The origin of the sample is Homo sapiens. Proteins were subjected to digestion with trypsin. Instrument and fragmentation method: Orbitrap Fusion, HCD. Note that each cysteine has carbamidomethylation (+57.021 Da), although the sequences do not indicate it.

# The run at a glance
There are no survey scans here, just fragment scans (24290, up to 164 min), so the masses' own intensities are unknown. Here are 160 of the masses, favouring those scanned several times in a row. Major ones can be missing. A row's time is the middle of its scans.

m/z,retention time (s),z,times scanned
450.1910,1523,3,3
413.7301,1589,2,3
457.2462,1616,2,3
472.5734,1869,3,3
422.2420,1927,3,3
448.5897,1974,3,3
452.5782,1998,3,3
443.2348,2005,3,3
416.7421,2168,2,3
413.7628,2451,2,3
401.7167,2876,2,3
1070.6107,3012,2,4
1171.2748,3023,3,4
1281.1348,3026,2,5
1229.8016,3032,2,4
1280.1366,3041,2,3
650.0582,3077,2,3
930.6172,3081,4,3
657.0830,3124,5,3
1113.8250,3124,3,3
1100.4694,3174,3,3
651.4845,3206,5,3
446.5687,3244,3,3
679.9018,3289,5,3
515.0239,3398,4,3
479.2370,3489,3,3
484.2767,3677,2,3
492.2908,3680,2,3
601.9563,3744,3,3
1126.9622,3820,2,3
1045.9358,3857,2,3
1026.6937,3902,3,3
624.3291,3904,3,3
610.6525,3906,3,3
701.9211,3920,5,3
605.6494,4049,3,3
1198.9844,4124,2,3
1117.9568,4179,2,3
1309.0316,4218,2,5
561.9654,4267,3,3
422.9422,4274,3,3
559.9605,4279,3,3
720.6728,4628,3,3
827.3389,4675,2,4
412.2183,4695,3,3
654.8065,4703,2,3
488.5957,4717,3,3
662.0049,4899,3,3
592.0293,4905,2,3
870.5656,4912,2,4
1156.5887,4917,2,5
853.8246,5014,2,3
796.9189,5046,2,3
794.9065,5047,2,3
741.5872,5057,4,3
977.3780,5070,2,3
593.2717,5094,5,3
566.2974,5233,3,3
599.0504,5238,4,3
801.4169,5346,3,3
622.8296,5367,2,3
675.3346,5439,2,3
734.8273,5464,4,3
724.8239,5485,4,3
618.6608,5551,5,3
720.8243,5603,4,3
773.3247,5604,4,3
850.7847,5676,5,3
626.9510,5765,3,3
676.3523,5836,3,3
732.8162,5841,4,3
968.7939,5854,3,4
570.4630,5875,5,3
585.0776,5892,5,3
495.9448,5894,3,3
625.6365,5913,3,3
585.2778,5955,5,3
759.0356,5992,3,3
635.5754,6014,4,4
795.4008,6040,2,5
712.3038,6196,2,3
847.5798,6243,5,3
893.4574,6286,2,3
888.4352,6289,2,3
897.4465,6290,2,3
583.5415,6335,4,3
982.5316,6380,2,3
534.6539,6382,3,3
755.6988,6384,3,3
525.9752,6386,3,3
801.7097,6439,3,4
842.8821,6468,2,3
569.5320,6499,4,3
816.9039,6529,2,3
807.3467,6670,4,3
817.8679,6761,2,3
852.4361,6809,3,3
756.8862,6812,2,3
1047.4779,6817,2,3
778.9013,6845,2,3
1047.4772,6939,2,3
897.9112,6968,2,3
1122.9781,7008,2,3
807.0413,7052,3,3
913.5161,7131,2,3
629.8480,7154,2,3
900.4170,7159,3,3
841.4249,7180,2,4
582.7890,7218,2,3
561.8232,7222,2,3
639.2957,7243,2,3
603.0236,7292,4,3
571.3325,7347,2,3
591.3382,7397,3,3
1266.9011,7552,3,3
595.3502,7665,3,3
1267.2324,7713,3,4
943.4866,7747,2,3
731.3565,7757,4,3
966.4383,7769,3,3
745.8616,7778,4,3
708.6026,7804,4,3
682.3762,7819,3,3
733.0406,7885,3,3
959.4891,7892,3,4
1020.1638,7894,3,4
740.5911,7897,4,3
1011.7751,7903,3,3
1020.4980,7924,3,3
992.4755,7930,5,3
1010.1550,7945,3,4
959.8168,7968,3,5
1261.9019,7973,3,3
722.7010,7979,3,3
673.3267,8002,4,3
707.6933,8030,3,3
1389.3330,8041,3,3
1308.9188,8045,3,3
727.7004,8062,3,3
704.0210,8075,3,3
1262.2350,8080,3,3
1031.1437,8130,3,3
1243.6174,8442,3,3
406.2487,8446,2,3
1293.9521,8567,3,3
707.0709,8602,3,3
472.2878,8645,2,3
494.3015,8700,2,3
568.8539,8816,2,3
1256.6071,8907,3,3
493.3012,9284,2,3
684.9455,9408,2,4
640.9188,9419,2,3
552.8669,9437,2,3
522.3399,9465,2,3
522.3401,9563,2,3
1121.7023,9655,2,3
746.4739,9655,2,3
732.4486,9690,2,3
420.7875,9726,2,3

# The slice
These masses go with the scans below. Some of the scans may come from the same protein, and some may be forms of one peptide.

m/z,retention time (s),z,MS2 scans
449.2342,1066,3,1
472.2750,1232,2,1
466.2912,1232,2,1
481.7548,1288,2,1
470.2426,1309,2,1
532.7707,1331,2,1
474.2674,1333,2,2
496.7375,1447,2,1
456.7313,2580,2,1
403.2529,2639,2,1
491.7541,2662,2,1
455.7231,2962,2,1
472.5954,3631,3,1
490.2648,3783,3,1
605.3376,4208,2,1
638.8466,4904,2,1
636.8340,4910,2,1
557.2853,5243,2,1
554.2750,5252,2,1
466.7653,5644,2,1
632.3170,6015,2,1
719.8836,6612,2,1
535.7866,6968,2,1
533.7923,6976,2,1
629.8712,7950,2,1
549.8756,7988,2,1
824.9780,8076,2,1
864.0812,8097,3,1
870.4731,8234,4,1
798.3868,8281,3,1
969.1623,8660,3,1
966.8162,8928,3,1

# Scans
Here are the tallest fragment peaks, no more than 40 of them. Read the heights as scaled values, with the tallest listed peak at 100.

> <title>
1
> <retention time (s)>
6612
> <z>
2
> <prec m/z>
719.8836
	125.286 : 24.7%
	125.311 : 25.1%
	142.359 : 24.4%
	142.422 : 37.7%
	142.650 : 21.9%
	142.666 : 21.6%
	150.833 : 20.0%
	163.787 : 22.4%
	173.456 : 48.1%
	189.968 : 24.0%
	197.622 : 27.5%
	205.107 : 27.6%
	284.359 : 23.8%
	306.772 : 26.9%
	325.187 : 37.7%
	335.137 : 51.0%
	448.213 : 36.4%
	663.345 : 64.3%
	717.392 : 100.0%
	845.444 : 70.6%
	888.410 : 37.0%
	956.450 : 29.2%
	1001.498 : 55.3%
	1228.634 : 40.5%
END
Call: IPGGIIEDSCVLR(+10.01)
Probability: 90%
Other candidates: none found
From: T-complex protein 1 subunit gamma (CCT3, P49368)
Matched peaks: b4 325.187 | y12++ 663.345 | y7 888.410 | y8 1001.498 | y11 1228.634

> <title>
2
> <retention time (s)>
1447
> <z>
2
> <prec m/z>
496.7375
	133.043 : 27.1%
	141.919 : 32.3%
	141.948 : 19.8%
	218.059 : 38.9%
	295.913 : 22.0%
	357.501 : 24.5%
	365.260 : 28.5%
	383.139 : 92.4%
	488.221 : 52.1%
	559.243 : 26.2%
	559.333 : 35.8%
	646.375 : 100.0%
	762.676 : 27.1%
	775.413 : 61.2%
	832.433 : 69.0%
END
Call: CGESGHLAR(+6.02)
Probability: 99%
Other candidates: none found
From: CCHC-type zinc finger nucleic acid binding protein (CNBP, P62633)
Matched peaks: a1 133.043 | b2 218.059 | y3 365.260 | p-NH3++ 488.221 | y5 559.333 | y6 646.375 | y7 775.413 | y8 832.433

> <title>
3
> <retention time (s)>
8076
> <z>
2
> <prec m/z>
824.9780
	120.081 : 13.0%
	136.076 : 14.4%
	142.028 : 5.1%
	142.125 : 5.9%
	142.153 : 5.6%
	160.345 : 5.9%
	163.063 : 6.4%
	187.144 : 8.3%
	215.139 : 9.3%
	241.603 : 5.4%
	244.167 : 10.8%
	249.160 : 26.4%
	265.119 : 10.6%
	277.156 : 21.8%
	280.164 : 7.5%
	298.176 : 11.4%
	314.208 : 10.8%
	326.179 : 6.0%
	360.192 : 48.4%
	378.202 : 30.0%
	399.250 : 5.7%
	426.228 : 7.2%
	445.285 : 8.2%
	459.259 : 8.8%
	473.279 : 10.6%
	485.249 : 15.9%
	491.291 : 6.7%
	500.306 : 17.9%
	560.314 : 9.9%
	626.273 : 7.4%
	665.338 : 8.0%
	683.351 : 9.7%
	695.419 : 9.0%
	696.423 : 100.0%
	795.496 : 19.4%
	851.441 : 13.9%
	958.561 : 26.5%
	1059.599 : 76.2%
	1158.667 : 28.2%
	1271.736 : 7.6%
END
Call: LYTLVTYVPVTTFK(+4.03)
Probability: 99%
Other candidates: none found
From: Large ribosomal subunit protein eL31 (RPL31, P62899)
Matched peaks: imm. F 120.081 | imm. Y 136.076 | int. TL-CO 187.144 | int. TL 215.139 | a2 249.160 | int. YT 265.119 | b2 277.156 | int. PVT-H2O 280.164 | int. PVT 298.176 | int. TLV 314.208 | b3-H2O 360.192 | b3 378.202 | y3 399.250 | int. YVPV 459.259 | b4-H2O 473.279 | b4 491.291 | y4 500.306 | y6 696.423 | y7 795.496 | y8 958.561 | y9 1059.599 | y10 1158.667 | y11 1271.736

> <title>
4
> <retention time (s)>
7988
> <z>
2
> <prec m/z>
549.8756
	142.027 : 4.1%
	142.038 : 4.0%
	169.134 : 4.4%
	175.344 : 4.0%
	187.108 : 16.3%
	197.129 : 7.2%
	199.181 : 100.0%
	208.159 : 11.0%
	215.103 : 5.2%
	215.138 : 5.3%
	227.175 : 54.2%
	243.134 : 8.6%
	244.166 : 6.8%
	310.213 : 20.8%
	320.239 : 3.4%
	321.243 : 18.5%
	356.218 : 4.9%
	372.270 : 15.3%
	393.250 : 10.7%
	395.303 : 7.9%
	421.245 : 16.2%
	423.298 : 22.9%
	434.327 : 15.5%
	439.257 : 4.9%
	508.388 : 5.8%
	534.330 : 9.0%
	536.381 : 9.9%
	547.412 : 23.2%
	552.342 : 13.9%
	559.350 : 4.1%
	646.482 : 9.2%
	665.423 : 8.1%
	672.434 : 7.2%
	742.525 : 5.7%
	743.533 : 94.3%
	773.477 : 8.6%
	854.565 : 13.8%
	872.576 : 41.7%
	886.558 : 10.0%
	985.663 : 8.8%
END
Call: LLEPVLLLGK(+4.03)
Probability: 99%
Other candidates: none found
From: Small ribosomal subunit protein uS9 (RPS16, P62249)
Matched peaks: int. PV-CO 169.134 | int. PV 197.129 | a2 199.181 | y2 208.159 | int. LE-CO 215.138 | b2 227.175 | int. LE 243.134 | int. PVL 310.213 | y3 321.243 | b3 356.218 | y7++ 372.270 | int. PVLL 423.298 | y4 434.327 | int. LEPV 439.257 | b5-H2O 534.330 | int. PVLLL 536.381 | y5 547.412 | b5 552.342 | y6 646.482 | b6 665.423 | y7 743.533 | y8-H2O 854.565 | y8 872.576 | y9 985.663

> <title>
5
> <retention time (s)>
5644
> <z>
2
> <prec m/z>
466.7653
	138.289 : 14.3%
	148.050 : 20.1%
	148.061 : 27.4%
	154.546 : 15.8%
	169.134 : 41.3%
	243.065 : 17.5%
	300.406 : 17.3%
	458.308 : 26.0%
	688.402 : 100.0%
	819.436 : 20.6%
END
Call: LMTEILGR
Probability: 90%
Other candidates: none found
From: Cleavage and polyadenylation specificity factor subunit 5 (NUDT21, O43809)
Matched peaks: y4 458.308 | y6 688.402 | y7 819.436

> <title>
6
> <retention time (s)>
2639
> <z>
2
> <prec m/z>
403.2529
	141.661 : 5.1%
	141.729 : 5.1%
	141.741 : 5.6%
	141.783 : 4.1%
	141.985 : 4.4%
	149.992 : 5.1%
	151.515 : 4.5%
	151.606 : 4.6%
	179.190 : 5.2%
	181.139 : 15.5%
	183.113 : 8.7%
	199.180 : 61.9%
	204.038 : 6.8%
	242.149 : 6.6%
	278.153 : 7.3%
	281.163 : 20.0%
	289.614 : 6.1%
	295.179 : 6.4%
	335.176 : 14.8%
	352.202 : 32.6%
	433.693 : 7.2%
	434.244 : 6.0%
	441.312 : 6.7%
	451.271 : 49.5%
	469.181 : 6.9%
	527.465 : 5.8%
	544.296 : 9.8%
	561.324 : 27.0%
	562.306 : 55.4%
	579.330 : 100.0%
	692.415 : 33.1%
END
Call: IIQVGNR(+6.02)
Probability: 99%
Other candidates: none found
From: General transcription factor II-I (GTF2I, P78347) (or a close relative)
Matched peaks: y1 181.139 | a2 199.180 | int. IQ 242.149 | y2-NH3 278.153 | y2 295.179 | y3-NH3 335.176 | y3 352.202 | y4-NH3 434.244 | y4 451.271 | y5-NH3 562.306 | y5 579.330 | y6 692.415

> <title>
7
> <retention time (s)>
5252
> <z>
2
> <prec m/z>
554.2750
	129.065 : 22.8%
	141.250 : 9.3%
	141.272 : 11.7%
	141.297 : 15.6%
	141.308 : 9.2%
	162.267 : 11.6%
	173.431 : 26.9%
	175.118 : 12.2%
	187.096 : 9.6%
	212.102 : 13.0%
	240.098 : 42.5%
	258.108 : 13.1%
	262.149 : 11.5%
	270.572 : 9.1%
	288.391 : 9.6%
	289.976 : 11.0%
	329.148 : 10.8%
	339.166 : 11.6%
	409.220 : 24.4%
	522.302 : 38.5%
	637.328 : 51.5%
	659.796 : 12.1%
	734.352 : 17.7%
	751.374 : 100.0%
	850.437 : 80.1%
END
Call: EQVNDLFSR
Probability: 99%
Other candidates: none found
From: General transcription factor II-I (GTF2I, P78347) (or a close relative)
Matched peaks: y1 175.118 | b2-H2O 240.098 | b2 258.108 | y2 262.149 | b3-H2O 339.166 | y3 409.220 | y4 522.302 | y5 637.328 | y6-NH3 734.352 | y6 751.374 | y7 850.437

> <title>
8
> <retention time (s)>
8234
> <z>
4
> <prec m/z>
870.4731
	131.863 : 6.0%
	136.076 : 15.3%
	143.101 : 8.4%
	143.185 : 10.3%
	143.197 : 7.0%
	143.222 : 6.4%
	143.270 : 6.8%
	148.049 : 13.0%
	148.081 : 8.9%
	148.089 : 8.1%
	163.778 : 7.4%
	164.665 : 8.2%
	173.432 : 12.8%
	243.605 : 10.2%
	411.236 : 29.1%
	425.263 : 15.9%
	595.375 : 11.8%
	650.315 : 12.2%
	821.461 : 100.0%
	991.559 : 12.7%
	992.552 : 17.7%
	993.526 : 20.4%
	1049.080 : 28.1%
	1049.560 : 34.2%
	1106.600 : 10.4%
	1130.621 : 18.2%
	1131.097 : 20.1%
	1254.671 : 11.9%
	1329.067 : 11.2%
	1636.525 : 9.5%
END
Call: AK(+4.03)GPVTIPYPLFQSHVEDLYVEGLPEGIPFR(+6.02)
Probability: 60%
Other candidates: none found
From: General transcription factor II-I (GTF2I, P78347), if the peptide is right
Matched peaks: imm. Y 136.076 | y7++ 411.236 | y3 425.263 | y5 595.375 | y7 821.461 | y9 991.559 | b18++ 992.552 | b19++ 1049.080 | b20++ 1130.621

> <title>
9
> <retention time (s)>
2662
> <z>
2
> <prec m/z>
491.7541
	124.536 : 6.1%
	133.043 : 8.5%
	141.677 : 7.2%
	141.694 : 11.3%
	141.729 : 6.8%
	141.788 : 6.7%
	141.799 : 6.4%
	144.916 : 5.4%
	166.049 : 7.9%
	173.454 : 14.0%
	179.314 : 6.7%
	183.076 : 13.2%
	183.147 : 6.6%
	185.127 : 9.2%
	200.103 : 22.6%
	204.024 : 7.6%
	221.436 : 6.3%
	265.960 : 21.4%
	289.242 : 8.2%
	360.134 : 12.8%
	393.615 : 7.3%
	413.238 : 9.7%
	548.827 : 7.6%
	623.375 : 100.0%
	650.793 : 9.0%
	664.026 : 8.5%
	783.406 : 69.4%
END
Call: AQCPIVER(+10.01)
Probability: 98%
Other candidates: none found
From: Small ribosomal subunit protein uS7 (RPS5, P46782)
Matched peaks: imm. C(cam) 133.043 | b2-NH3 183.076 | y1 185.127 | b2 200.103 | b3 360.134 | y3 413.238 | y5 623.375 | y6 783.406

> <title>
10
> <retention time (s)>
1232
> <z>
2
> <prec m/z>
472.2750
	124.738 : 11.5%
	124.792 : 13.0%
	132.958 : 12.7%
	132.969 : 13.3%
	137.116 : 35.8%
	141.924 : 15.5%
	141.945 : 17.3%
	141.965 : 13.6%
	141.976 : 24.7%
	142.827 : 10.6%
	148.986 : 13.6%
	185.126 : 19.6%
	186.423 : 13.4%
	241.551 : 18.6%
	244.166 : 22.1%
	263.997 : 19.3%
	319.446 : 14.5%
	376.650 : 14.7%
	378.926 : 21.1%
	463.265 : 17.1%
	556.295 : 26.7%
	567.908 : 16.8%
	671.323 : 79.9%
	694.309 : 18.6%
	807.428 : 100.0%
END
Call: K(+8.01)K(+8.01)DELER(+10.01)
Probability: 99%
Other candidates: none found
From: Small ribosomal subunit protein uS7 (RPS5, P46782)
Matched peaks: y1 185.126 | p-H2O++ 463.265 | y4 556.295 | y5 671.323 | y6 807.428

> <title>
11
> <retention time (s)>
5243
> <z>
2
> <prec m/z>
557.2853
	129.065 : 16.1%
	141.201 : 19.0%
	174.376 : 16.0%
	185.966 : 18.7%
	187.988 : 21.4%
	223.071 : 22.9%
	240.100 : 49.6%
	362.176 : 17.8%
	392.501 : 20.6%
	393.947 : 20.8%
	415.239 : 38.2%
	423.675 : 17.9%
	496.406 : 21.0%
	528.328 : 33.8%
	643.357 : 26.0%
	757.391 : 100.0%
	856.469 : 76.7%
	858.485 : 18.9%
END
Compared with scan 7, this peptide measures about 6.02 Da heavier. Moved by the same mass: that scan's y3 to 415.239, y4 to 528.328, y5 to 643.357, y7 to 856.469.
Call: EQVNDLFSR(+6.02)
Probability: 99%
Other candidates: none found
From: General transcription factor II-I (GTF2I, P78347) (or a close relative)
Matched peaks: b2-H2O 240.100 | y3 415.239 | y4 528.328 | y5 643.357 | y7 856.469

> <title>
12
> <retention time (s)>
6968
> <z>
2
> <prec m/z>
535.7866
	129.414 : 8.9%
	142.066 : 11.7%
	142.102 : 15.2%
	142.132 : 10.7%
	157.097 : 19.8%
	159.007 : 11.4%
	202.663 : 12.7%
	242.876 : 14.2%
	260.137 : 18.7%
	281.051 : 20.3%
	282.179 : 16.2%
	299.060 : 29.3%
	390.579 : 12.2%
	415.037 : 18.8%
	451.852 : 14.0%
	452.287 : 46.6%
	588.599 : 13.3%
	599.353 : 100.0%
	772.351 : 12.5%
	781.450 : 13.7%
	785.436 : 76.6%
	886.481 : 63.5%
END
Call: SPTWFGIPR(+10.01)
Probability: 99%
Other candidates: none found
From: General transcription factor II-I (GTF2I, P78347)
Matched peaks: a2 157.097 | y2 282.179 | y4 452.287 | y5 599.353 | y6 785.436 | y7 886.481

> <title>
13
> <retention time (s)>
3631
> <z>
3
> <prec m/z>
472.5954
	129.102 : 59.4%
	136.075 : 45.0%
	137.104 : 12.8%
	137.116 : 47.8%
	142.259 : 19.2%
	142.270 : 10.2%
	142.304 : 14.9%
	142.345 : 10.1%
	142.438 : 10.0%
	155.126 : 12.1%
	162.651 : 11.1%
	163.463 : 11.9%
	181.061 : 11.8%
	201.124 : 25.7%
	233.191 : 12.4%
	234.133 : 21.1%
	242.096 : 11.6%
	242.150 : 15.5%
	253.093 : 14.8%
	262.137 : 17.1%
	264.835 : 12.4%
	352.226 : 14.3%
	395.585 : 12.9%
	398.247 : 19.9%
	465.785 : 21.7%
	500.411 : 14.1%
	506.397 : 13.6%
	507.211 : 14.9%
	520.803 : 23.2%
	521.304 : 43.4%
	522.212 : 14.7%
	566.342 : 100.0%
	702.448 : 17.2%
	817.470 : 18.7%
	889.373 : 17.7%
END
Call: EDLQLDK(+8.01)PASGVK(+8.01)
Probability: 99%
Other candidates: none found
From: General transcription factor II-I (GTF2I, P78347)
Matched peaks: y1-H2O 137.116 | y1 155.126 | y4 398.247 | y9++ 465.785 | y10-H2O++ 520.803 | y10-NH3++ 521.304 | y6 566.342 | y7 702.448 | y8 817.470

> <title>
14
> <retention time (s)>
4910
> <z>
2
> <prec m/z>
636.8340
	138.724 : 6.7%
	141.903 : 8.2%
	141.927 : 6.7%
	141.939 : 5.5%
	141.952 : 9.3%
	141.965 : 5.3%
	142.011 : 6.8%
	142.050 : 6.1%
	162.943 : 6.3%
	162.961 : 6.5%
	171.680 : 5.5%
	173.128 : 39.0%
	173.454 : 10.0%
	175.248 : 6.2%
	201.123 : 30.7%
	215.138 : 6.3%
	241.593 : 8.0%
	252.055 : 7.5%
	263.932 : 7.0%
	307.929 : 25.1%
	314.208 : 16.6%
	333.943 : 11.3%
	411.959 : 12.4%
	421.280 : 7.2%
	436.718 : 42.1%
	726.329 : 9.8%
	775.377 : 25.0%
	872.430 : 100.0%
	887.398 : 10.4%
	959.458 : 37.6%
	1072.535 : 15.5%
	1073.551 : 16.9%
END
Call: SILSPGGSCGPIK
Probability: 90%
Other candidates: none found
From: General transcription factor II-I (GTF2I, P78347)
Matched peaks: a2 173.128 | b2 201.123 | b3 314.208 | y9++ 436.718 | y8 775.377 | y9 872.430 | y10 959.458

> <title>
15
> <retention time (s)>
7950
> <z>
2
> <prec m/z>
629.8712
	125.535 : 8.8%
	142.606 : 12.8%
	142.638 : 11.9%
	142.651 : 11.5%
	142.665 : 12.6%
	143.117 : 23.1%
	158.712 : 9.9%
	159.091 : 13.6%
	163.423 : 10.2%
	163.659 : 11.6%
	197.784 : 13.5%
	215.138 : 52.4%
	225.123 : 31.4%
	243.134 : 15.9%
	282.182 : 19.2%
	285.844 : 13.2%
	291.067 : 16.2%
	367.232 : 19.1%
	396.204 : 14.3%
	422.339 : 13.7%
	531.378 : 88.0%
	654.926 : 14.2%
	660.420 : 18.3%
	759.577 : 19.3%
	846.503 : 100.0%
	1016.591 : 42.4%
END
Call: ELGIWEPLAVK(+4.03)
Probability: 90%
Other candidates: none found
From: T-complex protein 1 subunit gamma (CCT3, P49368)
Matched peaks: imm. W 159.091 | a2 215.138 | b2-H2O 225.123 | b2 243.134 | int. PLA 282.182 | y5 531.378 | y6 660.420 | y7 846.503

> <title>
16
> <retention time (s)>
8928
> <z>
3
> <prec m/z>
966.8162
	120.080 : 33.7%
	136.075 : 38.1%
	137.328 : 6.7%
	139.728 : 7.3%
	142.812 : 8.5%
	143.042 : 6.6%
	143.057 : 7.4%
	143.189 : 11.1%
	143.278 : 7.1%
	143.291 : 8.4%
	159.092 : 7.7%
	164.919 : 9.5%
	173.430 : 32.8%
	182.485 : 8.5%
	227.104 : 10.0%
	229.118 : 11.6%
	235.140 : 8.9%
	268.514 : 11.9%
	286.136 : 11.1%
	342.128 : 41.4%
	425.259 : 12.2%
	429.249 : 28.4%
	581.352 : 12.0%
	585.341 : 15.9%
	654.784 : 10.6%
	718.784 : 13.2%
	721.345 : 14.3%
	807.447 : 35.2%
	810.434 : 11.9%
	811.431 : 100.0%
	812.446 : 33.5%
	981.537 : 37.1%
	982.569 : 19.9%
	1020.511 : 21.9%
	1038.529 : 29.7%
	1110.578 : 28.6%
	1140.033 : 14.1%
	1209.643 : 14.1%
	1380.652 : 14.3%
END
Call: VPFALFESFPEDFYVEGLPEGVPFR(+10.01)
Probability: 90%
Other candidates: none found
From: General transcription factor II-I (GTF2I, P78347)
Matched peaks: imm. F 120.080 | imm. Y 136.075 | int. PE 227.104 | int. VE 229.118 | int. PED 342.128 | y3 429.249 | y5 585.341 | y7 811.431 | y9 981.537 | b9-H2O 1020.511 | b9 1038.529 | y10 1110.578 | y11 1209.643

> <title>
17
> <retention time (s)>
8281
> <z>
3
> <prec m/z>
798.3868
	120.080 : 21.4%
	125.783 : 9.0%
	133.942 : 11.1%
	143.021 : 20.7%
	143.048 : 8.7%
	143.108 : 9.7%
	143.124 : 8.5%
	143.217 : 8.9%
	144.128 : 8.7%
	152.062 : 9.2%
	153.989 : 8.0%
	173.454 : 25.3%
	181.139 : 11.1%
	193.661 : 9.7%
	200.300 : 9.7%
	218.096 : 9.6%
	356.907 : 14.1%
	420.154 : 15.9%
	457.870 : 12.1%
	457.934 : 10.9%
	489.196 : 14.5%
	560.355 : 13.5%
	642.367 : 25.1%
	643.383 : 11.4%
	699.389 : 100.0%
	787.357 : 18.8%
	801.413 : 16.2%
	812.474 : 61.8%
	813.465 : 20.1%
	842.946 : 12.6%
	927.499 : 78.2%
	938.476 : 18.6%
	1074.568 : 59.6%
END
Call: AQSSQDAVSSMNLFDLGGQYLR(+6.02)
Probability: 90%
Other candidates: none found
From: Poly(U)-binding-splicing factor PUF60 (PUF60, Q9UHX1)
Matched peaks: imm. F 120.080 | y1 181.139 | int. SSMN 420.154 | y5 642.367 | y6 699.389 | b8 787.357 | y7 812.474 | y8 927.499 | y9 1074.568

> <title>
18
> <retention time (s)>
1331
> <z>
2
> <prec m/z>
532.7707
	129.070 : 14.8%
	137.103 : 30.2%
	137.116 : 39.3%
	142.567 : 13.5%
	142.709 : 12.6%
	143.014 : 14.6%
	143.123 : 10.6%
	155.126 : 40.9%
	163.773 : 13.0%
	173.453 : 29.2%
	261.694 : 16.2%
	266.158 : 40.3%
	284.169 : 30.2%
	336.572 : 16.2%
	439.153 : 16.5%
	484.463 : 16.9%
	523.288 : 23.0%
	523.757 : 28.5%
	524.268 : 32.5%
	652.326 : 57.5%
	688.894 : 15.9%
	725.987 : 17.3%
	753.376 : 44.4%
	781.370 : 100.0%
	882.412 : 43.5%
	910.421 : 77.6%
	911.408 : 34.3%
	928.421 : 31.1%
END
Call: R(+10.01)INEEEEK(+8.01)
Probability: 99%
Other candidates: none found
From: Protein SREK1IP1 (SREK1IP1, Q8N9Q2)
Matched peaks: y1-H2O 137.116 | y1 155.126 | y2-H2O 266.158 | y2 284.169 | b4 523.288 | p-H2O++ 523.757 | b5 652.326 | a6 753.376 | b6 781.370 | a7 882.412 | b7 910.421

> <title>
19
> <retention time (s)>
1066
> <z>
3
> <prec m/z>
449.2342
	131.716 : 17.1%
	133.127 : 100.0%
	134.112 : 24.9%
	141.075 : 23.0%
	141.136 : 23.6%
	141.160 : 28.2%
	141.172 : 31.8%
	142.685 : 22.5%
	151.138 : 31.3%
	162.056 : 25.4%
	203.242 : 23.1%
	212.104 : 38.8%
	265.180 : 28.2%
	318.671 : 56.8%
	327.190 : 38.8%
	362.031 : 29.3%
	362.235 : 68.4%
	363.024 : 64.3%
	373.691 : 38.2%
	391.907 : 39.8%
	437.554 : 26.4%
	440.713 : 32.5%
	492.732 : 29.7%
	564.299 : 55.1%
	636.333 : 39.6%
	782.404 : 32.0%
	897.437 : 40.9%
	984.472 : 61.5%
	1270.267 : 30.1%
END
Call: K(+4.03)R(+6.02)NEDEDSPNK(+4.03)
Probability: 99%
Other candidates: none found
From: Large ribosomal subunit protein eL31 (RPL31, P62899)
Matched peaks: y1-H2O 133.127 | y1-NH3 134.112 | y1 151.138 | int. PN 212.104 | y2 265.180 | b5-NH3++ 318.671 | b5++ 327.190 | y3 362.235 | b7-NH3++ 440.713 | b8++ 492.732 | y5 564.299 | b5-NH3 636.333 | b6 782.404 | b7 897.437 | b8 984.472

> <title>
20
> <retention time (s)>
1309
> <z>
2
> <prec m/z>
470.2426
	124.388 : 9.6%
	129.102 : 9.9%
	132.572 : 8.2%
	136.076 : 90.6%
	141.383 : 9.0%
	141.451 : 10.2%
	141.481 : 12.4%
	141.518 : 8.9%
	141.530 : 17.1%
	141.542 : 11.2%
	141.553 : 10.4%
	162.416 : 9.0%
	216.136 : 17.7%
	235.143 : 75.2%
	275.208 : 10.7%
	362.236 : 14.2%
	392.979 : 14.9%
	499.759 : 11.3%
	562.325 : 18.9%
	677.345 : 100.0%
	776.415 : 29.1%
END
Call: YVDEASKK
Probability: 99%
Other candidates: none found
From: Small ribosomal subunit protein uS9 (RPS16, P62249)
Matched peaks: y1-H2O 129.102 | imm. Y 136.076 | int. SK 216.136 | a2 235.143 | y2 275.208 | y3 362.236 | y5 562.325 | y6 677.345 | y7 776.415

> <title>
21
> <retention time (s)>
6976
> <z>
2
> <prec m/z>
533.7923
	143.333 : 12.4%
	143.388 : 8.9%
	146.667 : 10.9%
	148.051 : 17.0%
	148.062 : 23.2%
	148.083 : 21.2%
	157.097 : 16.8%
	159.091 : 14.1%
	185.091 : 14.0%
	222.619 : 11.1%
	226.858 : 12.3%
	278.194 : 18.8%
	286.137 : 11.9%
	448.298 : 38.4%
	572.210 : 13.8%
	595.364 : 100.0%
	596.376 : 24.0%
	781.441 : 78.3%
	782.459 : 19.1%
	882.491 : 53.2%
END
Compared with scan 12, the neutral mass is about 3.99 Da lighter. Shifted by that mass: scan 12's y2 to 278.194, y4 to 448.298, y5 to 595.364, y6 to 781.441, y7 to 882.491.
Call: SPTWFGIPR(+6.02)
Probability: 99%
Other candidates: none found
From: General transcription factor II-I (GTF2I, P78347)
Matched peaks: a2 157.097 | imm. W 159.091 | b2 185.091 | y2 278.194 | b3 286.137 | y4 448.298 | y5 595.364 | y6 781.441 | y7 882.491

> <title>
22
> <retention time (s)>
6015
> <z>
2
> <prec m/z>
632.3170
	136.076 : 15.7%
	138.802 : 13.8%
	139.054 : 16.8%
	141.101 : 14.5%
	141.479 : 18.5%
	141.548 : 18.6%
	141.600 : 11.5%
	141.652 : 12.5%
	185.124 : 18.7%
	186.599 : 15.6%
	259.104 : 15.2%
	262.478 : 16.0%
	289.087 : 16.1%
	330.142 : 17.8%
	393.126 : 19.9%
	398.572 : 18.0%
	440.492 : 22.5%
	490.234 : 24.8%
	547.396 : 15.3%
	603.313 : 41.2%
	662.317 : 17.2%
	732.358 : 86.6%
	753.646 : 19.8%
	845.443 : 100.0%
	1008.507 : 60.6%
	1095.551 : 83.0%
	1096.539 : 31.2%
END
Call: APSYLEISSMR(+10.01)
Probability: 99%
Other candidates: none found
From: General transcription factor II-I (GTF2I, P78347)
Matched peaks: imm. Y 136.076 | a2 141.101 | y1 185.124 | y4 490.234 | y5 603.313 | y6 732.358 | y7 845.443 | y8 1008.507 | y9 1095.551

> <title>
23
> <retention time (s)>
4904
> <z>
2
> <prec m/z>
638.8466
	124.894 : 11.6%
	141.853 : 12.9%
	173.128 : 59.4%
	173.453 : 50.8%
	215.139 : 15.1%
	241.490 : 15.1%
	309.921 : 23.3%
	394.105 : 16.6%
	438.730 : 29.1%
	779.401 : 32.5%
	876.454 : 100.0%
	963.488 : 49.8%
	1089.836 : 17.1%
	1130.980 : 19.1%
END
Against scan 14, this peptide measures about 4.03 Da heavier. Shifted by that mass, divided by the ion's charge: scan 14's y8 to 779.401, y9 to 876.454, y9++ to 438.730, y10 to 963.488.
Call: SILSPGGSCGPIK(+4.03)
Probability: 90%
Other candidates: none found
From: General transcription factor II-I (GTF2I, P78347)
Matched peaks: a2 173.128 | y9++ 438.730 | y8 779.401 | y9 876.454 | y10 963.488

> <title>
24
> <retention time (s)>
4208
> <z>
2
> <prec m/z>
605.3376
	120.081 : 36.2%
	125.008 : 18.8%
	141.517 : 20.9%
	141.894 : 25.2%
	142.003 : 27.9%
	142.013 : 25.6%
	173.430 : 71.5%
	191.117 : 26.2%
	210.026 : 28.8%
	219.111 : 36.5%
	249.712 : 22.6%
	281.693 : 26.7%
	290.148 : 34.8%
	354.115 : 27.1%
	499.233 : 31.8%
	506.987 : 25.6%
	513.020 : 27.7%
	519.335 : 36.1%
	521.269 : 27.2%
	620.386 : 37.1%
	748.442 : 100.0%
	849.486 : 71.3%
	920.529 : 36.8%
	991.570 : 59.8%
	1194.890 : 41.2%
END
Call: FAAATGATPIAGR(+6.02)
Probability: 99%
Other candidates: none found
From: Small ribosomal subunit protein uS2 (RPSA, P08865) (or a close relative)
Matched peaks: imm. F 120.081 | a2 191.117 | b2 219.111 | b3 290.148 | y5 519.335 | y6 620.386 | y8 748.442 | y9 849.486 | y10 920.529 | y11 991.570

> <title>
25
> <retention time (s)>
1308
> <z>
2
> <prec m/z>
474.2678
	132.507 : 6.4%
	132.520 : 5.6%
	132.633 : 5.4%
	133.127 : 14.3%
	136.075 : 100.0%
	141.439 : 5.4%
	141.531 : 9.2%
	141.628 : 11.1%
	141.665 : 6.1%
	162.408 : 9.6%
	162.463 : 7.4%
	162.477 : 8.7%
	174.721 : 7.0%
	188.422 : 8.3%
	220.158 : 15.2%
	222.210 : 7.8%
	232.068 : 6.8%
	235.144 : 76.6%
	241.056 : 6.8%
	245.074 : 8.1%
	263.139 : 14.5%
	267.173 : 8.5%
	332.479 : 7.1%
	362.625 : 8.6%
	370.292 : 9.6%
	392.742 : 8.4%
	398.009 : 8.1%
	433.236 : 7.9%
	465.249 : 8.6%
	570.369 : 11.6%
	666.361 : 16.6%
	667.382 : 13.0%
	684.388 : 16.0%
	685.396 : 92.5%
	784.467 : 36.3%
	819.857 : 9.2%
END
Relative to scan 20, this peptide measures about 8.05 Da heavier. Moved by the same mass: scan 20's y3 to 370.292, y5 to 570.369, y6 to 685.396, y7 to 784.467.
Call: YVDEASK(+4.03)K(+4.03)
Probability: 98%
Other candidates: none found
From: Small ribosomal subunit protein uS9 (RPS16, P62249)
Matched peaks: y1-H2O 133.127 | imm. Y 136.075 | int. SK(+4.03) 220.158 | a2 235.144 | b2 263.139 | y3 370.292 | y7++ 392.742 | y5 570.369 | y6-H2O 667.382 | y6 685.396 | y7 784.467

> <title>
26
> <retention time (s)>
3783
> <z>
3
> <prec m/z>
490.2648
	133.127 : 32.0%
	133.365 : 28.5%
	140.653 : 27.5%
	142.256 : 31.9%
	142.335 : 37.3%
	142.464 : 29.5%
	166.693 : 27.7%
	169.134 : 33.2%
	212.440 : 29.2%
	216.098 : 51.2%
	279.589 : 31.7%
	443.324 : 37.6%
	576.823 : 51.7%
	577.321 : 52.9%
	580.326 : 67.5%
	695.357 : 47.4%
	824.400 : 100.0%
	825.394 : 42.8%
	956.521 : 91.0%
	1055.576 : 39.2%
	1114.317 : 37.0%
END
Call: TNTPVK(+4.03)EDWNVR(+6.02)
Probability: 99%
Other candidates: none found
From: General transcription factor II-I (GTF2I, P78347)
Matched peaks: b2 216.098 | y9++ 576.823 | y9++ M+1 577.321 | y4 580.326 | y5 695.357 | y6 824.400 | y7 956.521

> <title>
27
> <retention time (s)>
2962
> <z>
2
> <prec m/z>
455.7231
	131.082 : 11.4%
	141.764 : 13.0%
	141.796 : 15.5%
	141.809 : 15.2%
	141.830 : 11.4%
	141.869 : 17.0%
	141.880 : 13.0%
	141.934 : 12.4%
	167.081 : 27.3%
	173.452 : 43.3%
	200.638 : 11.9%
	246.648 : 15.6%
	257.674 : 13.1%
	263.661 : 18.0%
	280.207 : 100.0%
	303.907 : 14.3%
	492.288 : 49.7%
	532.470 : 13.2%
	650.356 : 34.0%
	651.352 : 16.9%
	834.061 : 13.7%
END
Call: EMGTPDVR(+6.02)
Probability: 65%
Other candidates: none found
From: Large ribosomal subunit protein eL31 (RPL31, P62899), if the peptide is right
Matched peaks: y4++ 246.648 | y2 280.207 | y4 492.288 | y6 650.356

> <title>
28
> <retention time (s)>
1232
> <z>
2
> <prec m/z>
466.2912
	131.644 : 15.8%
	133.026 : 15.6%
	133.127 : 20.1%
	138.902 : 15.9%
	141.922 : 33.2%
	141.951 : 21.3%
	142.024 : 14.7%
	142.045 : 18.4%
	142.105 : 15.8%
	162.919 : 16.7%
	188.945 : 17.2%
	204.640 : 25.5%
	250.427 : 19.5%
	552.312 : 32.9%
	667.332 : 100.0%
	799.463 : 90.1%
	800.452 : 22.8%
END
Call: K(+4.03)K(+4.03)DELER(+6.02)
Probability: 99%
Other candidates: none found
From: Small ribosomal subunit protein uS7 (RPS5, P46782)
Matched peaks: y4 552.312 | y5 667.332 | y6 799.463

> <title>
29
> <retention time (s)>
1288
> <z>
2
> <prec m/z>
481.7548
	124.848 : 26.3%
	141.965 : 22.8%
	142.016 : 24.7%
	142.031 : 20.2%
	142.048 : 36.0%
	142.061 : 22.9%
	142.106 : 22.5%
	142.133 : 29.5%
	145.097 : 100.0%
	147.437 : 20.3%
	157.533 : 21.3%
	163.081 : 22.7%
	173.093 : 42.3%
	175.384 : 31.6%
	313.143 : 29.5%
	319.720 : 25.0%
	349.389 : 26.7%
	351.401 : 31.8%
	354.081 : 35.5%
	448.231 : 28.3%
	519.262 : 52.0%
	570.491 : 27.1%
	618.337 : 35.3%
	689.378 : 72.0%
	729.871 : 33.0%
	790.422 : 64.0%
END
Call: TATAVAHCK(+4.03)
Probability: 99%
Other candidates: none found
From: Small ribosomal subunit protein uS9 (RPS16, P62249)
Matched peaks: a2 145.097 | b2 173.093 | y3 448.231 | y4 519.262 | y5 618.337 | y6 689.378 | y7 790.422

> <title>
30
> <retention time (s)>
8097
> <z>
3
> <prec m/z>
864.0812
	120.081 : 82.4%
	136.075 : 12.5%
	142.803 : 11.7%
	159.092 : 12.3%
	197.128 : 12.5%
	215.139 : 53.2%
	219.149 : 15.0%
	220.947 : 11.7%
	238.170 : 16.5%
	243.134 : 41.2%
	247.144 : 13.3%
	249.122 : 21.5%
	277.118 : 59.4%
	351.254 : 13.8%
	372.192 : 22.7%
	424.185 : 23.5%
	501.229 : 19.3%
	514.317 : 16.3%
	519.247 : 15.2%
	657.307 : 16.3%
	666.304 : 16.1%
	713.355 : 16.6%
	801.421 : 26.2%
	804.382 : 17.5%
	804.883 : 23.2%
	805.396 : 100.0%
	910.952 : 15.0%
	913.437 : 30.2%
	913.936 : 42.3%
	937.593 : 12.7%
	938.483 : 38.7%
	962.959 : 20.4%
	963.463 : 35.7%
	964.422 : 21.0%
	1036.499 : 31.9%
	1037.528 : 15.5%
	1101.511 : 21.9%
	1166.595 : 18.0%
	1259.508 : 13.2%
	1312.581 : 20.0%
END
Call: ELFEFVTDPSITHENMDAYLSK(+4.03)
Probability: 90%
Other candidates: none found
From: Serine/threonine-protein kinase RIO1 (RIOK1, Q9BRS2)
Matched peaks: imm. F 120.081 | imm. Y 136.075 | a2 215.139 | int. FV-CO 219.149 | y2 238.170 | b2 243.134 | int. FV 247.144 | int. FE-CO 249.122 | int. FE 277.118 | y3 351.254 | b3-H2O 372.192 | int. FEF 424.185 | b4-H2O 501.229 | y4 514.317 | b4 519.247 | b5 666.304 | y12++ 713.355 | y14++ 805.396 | y16++ 913.437 | y16++ M+1 913.936 | y17++ 962.959 | y17++ M+1 963.463 | y18++ 1036.499

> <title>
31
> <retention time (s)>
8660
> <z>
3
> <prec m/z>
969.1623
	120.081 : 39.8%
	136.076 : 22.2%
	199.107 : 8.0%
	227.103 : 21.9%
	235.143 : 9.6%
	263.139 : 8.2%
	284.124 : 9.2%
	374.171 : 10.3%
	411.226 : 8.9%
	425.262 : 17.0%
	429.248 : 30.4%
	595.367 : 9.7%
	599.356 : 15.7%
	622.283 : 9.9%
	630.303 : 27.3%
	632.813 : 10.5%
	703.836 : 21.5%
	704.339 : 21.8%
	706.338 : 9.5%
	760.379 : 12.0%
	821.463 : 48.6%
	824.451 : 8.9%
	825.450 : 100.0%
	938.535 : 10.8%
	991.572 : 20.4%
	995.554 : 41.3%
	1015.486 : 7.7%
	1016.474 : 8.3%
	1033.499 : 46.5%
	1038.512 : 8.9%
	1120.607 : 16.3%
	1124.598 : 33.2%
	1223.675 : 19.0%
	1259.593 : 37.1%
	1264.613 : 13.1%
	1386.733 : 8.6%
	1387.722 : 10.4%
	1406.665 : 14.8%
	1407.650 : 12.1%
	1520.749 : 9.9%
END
Call: VPYPVFESNPEFLYVEGLPEGIPFR(+10.01)
Probability: 90%
Other candidates: none found
From: General transcription factor II-I (GTF2I, P78347)
Matched peaks: imm. F 120.081 | imm. Y 136.076 | int. PE-CO 199.107 | int. PE 227.103 | int. YV-CO 235.143 | int. YV 263.139 | int. PEG 284.124 | int. PEF 374.171 | y3 429.248 | y5 599.356 | y7 825.450 | y8 938.535 | y9 995.554 | b9-H2O 1015.486 | b9-NH3 1016.474 | b9 1033.499 | y10 1124.598 | y11 1223.675 | b11 1259.593 | y12 1386.733 | b12 1406.665

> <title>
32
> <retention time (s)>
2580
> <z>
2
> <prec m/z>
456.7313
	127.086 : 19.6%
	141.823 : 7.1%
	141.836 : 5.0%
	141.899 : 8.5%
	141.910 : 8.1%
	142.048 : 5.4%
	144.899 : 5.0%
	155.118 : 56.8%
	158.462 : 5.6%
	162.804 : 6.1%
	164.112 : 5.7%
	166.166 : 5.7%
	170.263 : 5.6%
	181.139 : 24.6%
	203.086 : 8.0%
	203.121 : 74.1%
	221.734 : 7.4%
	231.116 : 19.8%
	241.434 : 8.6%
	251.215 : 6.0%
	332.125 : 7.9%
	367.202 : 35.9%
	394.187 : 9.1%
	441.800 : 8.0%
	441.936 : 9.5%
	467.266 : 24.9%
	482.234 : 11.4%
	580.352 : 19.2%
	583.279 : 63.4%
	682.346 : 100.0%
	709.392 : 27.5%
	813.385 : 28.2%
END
Call: VMVTDADR(+6.02)
Probability: 99%
Other candidates: none found
From: General transcription factor II-I (GTF2I, P78347)
Matched peaks: y1-NH3 164.112 | y1 181.139 | a2 203.121 | b2 231.116 | y3 367.202 | y4 482.234 | y5 583.279 | y6 682.346 | y7 813.385

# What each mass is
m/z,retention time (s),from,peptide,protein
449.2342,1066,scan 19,K(+4.03)R(+6.02)NEDEDSPNK(+4.03),RPL31
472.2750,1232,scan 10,K(+8.01)K(+8.01)DELER(+10.01),RPS5
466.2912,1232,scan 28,K(+4.03)K(+4.03)DELER(+6.02),RPS5
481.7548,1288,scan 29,TATAVAHCK(+4.03),RPS16
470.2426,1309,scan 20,YVDEASKK,RPS16
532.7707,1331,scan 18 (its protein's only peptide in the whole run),R(+10.01)INEEEEK(+8.01),SREK1IP1 (rests on one peptide)
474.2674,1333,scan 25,YVDEASK(+4.03)K(+4.03),RPS16
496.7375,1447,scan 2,CGESGHLAR(+6.02),CNBP
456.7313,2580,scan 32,VMVTDADR(+6.02),GTF2I
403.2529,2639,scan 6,IIQVGNR(+6.02),GTF2I (or a close relative)
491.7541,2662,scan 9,AQCPIVER(+10.01),RPS5
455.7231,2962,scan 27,EMGTPDVR(+6.02) (uncertain),"RPL31, if the peptide is right"
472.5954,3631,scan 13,EDLQLDK(+8.01)PASGVK(+8.01),GTF2I
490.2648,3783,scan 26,TNTPVK(+4.03)EDWNVR(+6.02),GTF2I
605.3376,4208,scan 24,FAAATGATPIAGR(+6.02),RPSA (or a close relative)
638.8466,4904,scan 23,SILSPGGSCGPIK(+4.03),GTF2I
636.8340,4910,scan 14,SILSPGGSCGPIK,GTF2I
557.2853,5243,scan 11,EQVNDLFSR(+6.02),GTF2I (or a close relative)
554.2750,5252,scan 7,EQVNDLFSR,GTF2I (or a close relative)
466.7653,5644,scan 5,LMTEILGR,NUDT21
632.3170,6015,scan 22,APSYLEISSMR(+10.01),GTF2I
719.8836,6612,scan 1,IPGGIIEDSCVLR(+10.01),CCT3
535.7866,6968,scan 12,SPTWFGIPR(+10.01),GTF2I
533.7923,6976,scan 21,SPTWFGIPR(+6.02),GTF2I
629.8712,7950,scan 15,ELGIWEPLAVK(+4.03),CCT3
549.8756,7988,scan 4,LLEPVLLLGK(+4.03),RPS16
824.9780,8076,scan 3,LYTLVTYVPVTTFK(+4.03),RPL31
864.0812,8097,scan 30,ELFEFVTDPSITHENMDAYLSK(+4.03),RIOK1
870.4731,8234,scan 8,AK(+4.03)GPVTIPYPLFQSHVEDLYVEGLPEGIPFR(+6.02) (uncertain),"GTF2I, if the peptide is right"
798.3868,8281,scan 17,AQSSQDAVSSMNLFDLGGQYLR(+6.02),PUF60
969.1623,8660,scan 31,VPYPVFESNPEFLYVEGLPEGIPFR(+10.01),GTF2I
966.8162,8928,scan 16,VPFALFESFPEDFYVEGLPEGVPFR(+10.01),GTF2I

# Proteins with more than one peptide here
- Scans 1 and 15: 2 peptides of T-complex protein 1 subunit gamma (CCT3, P49368). These scans cover residues 204-216 and 492-502 of its 545 residues.
- Scans 3 and 19: 2 peptides of Large ribosomal subunit protein eL31 (RPL31, P62899). These scans cover residues 91-115 of its 125 residues. Scan 27 may belong here too.
- Scans 4, 20, 25 and 29: 3 peptides of Small ribosomal subunit protein uS9 (RPS16, P62249). These scans cover residues 18-26, 51-60 and 99-106 of its 146 residues.
- Scans 6, 7, 11, 12, 13, 14, 16, 21, 22, 23, 26, 31 and 32: 10 peptides of General transcription factor II-I (GTF2I, P78347). These scans cover residues 199-219, 444-456, 527-533, 556-567, 595-628, 757-781, 870-878 and 917-927 of its 998 residues. 2 of the peptides could also come from a close relative. Scan 8 may belong here too.
- Scans 9, 10 and 28: 2 peptides of Small ribosomal subunit protein uS7 (RPS5, P46782). These scans cover residues 64-71 and 192-198 of its 204 residues.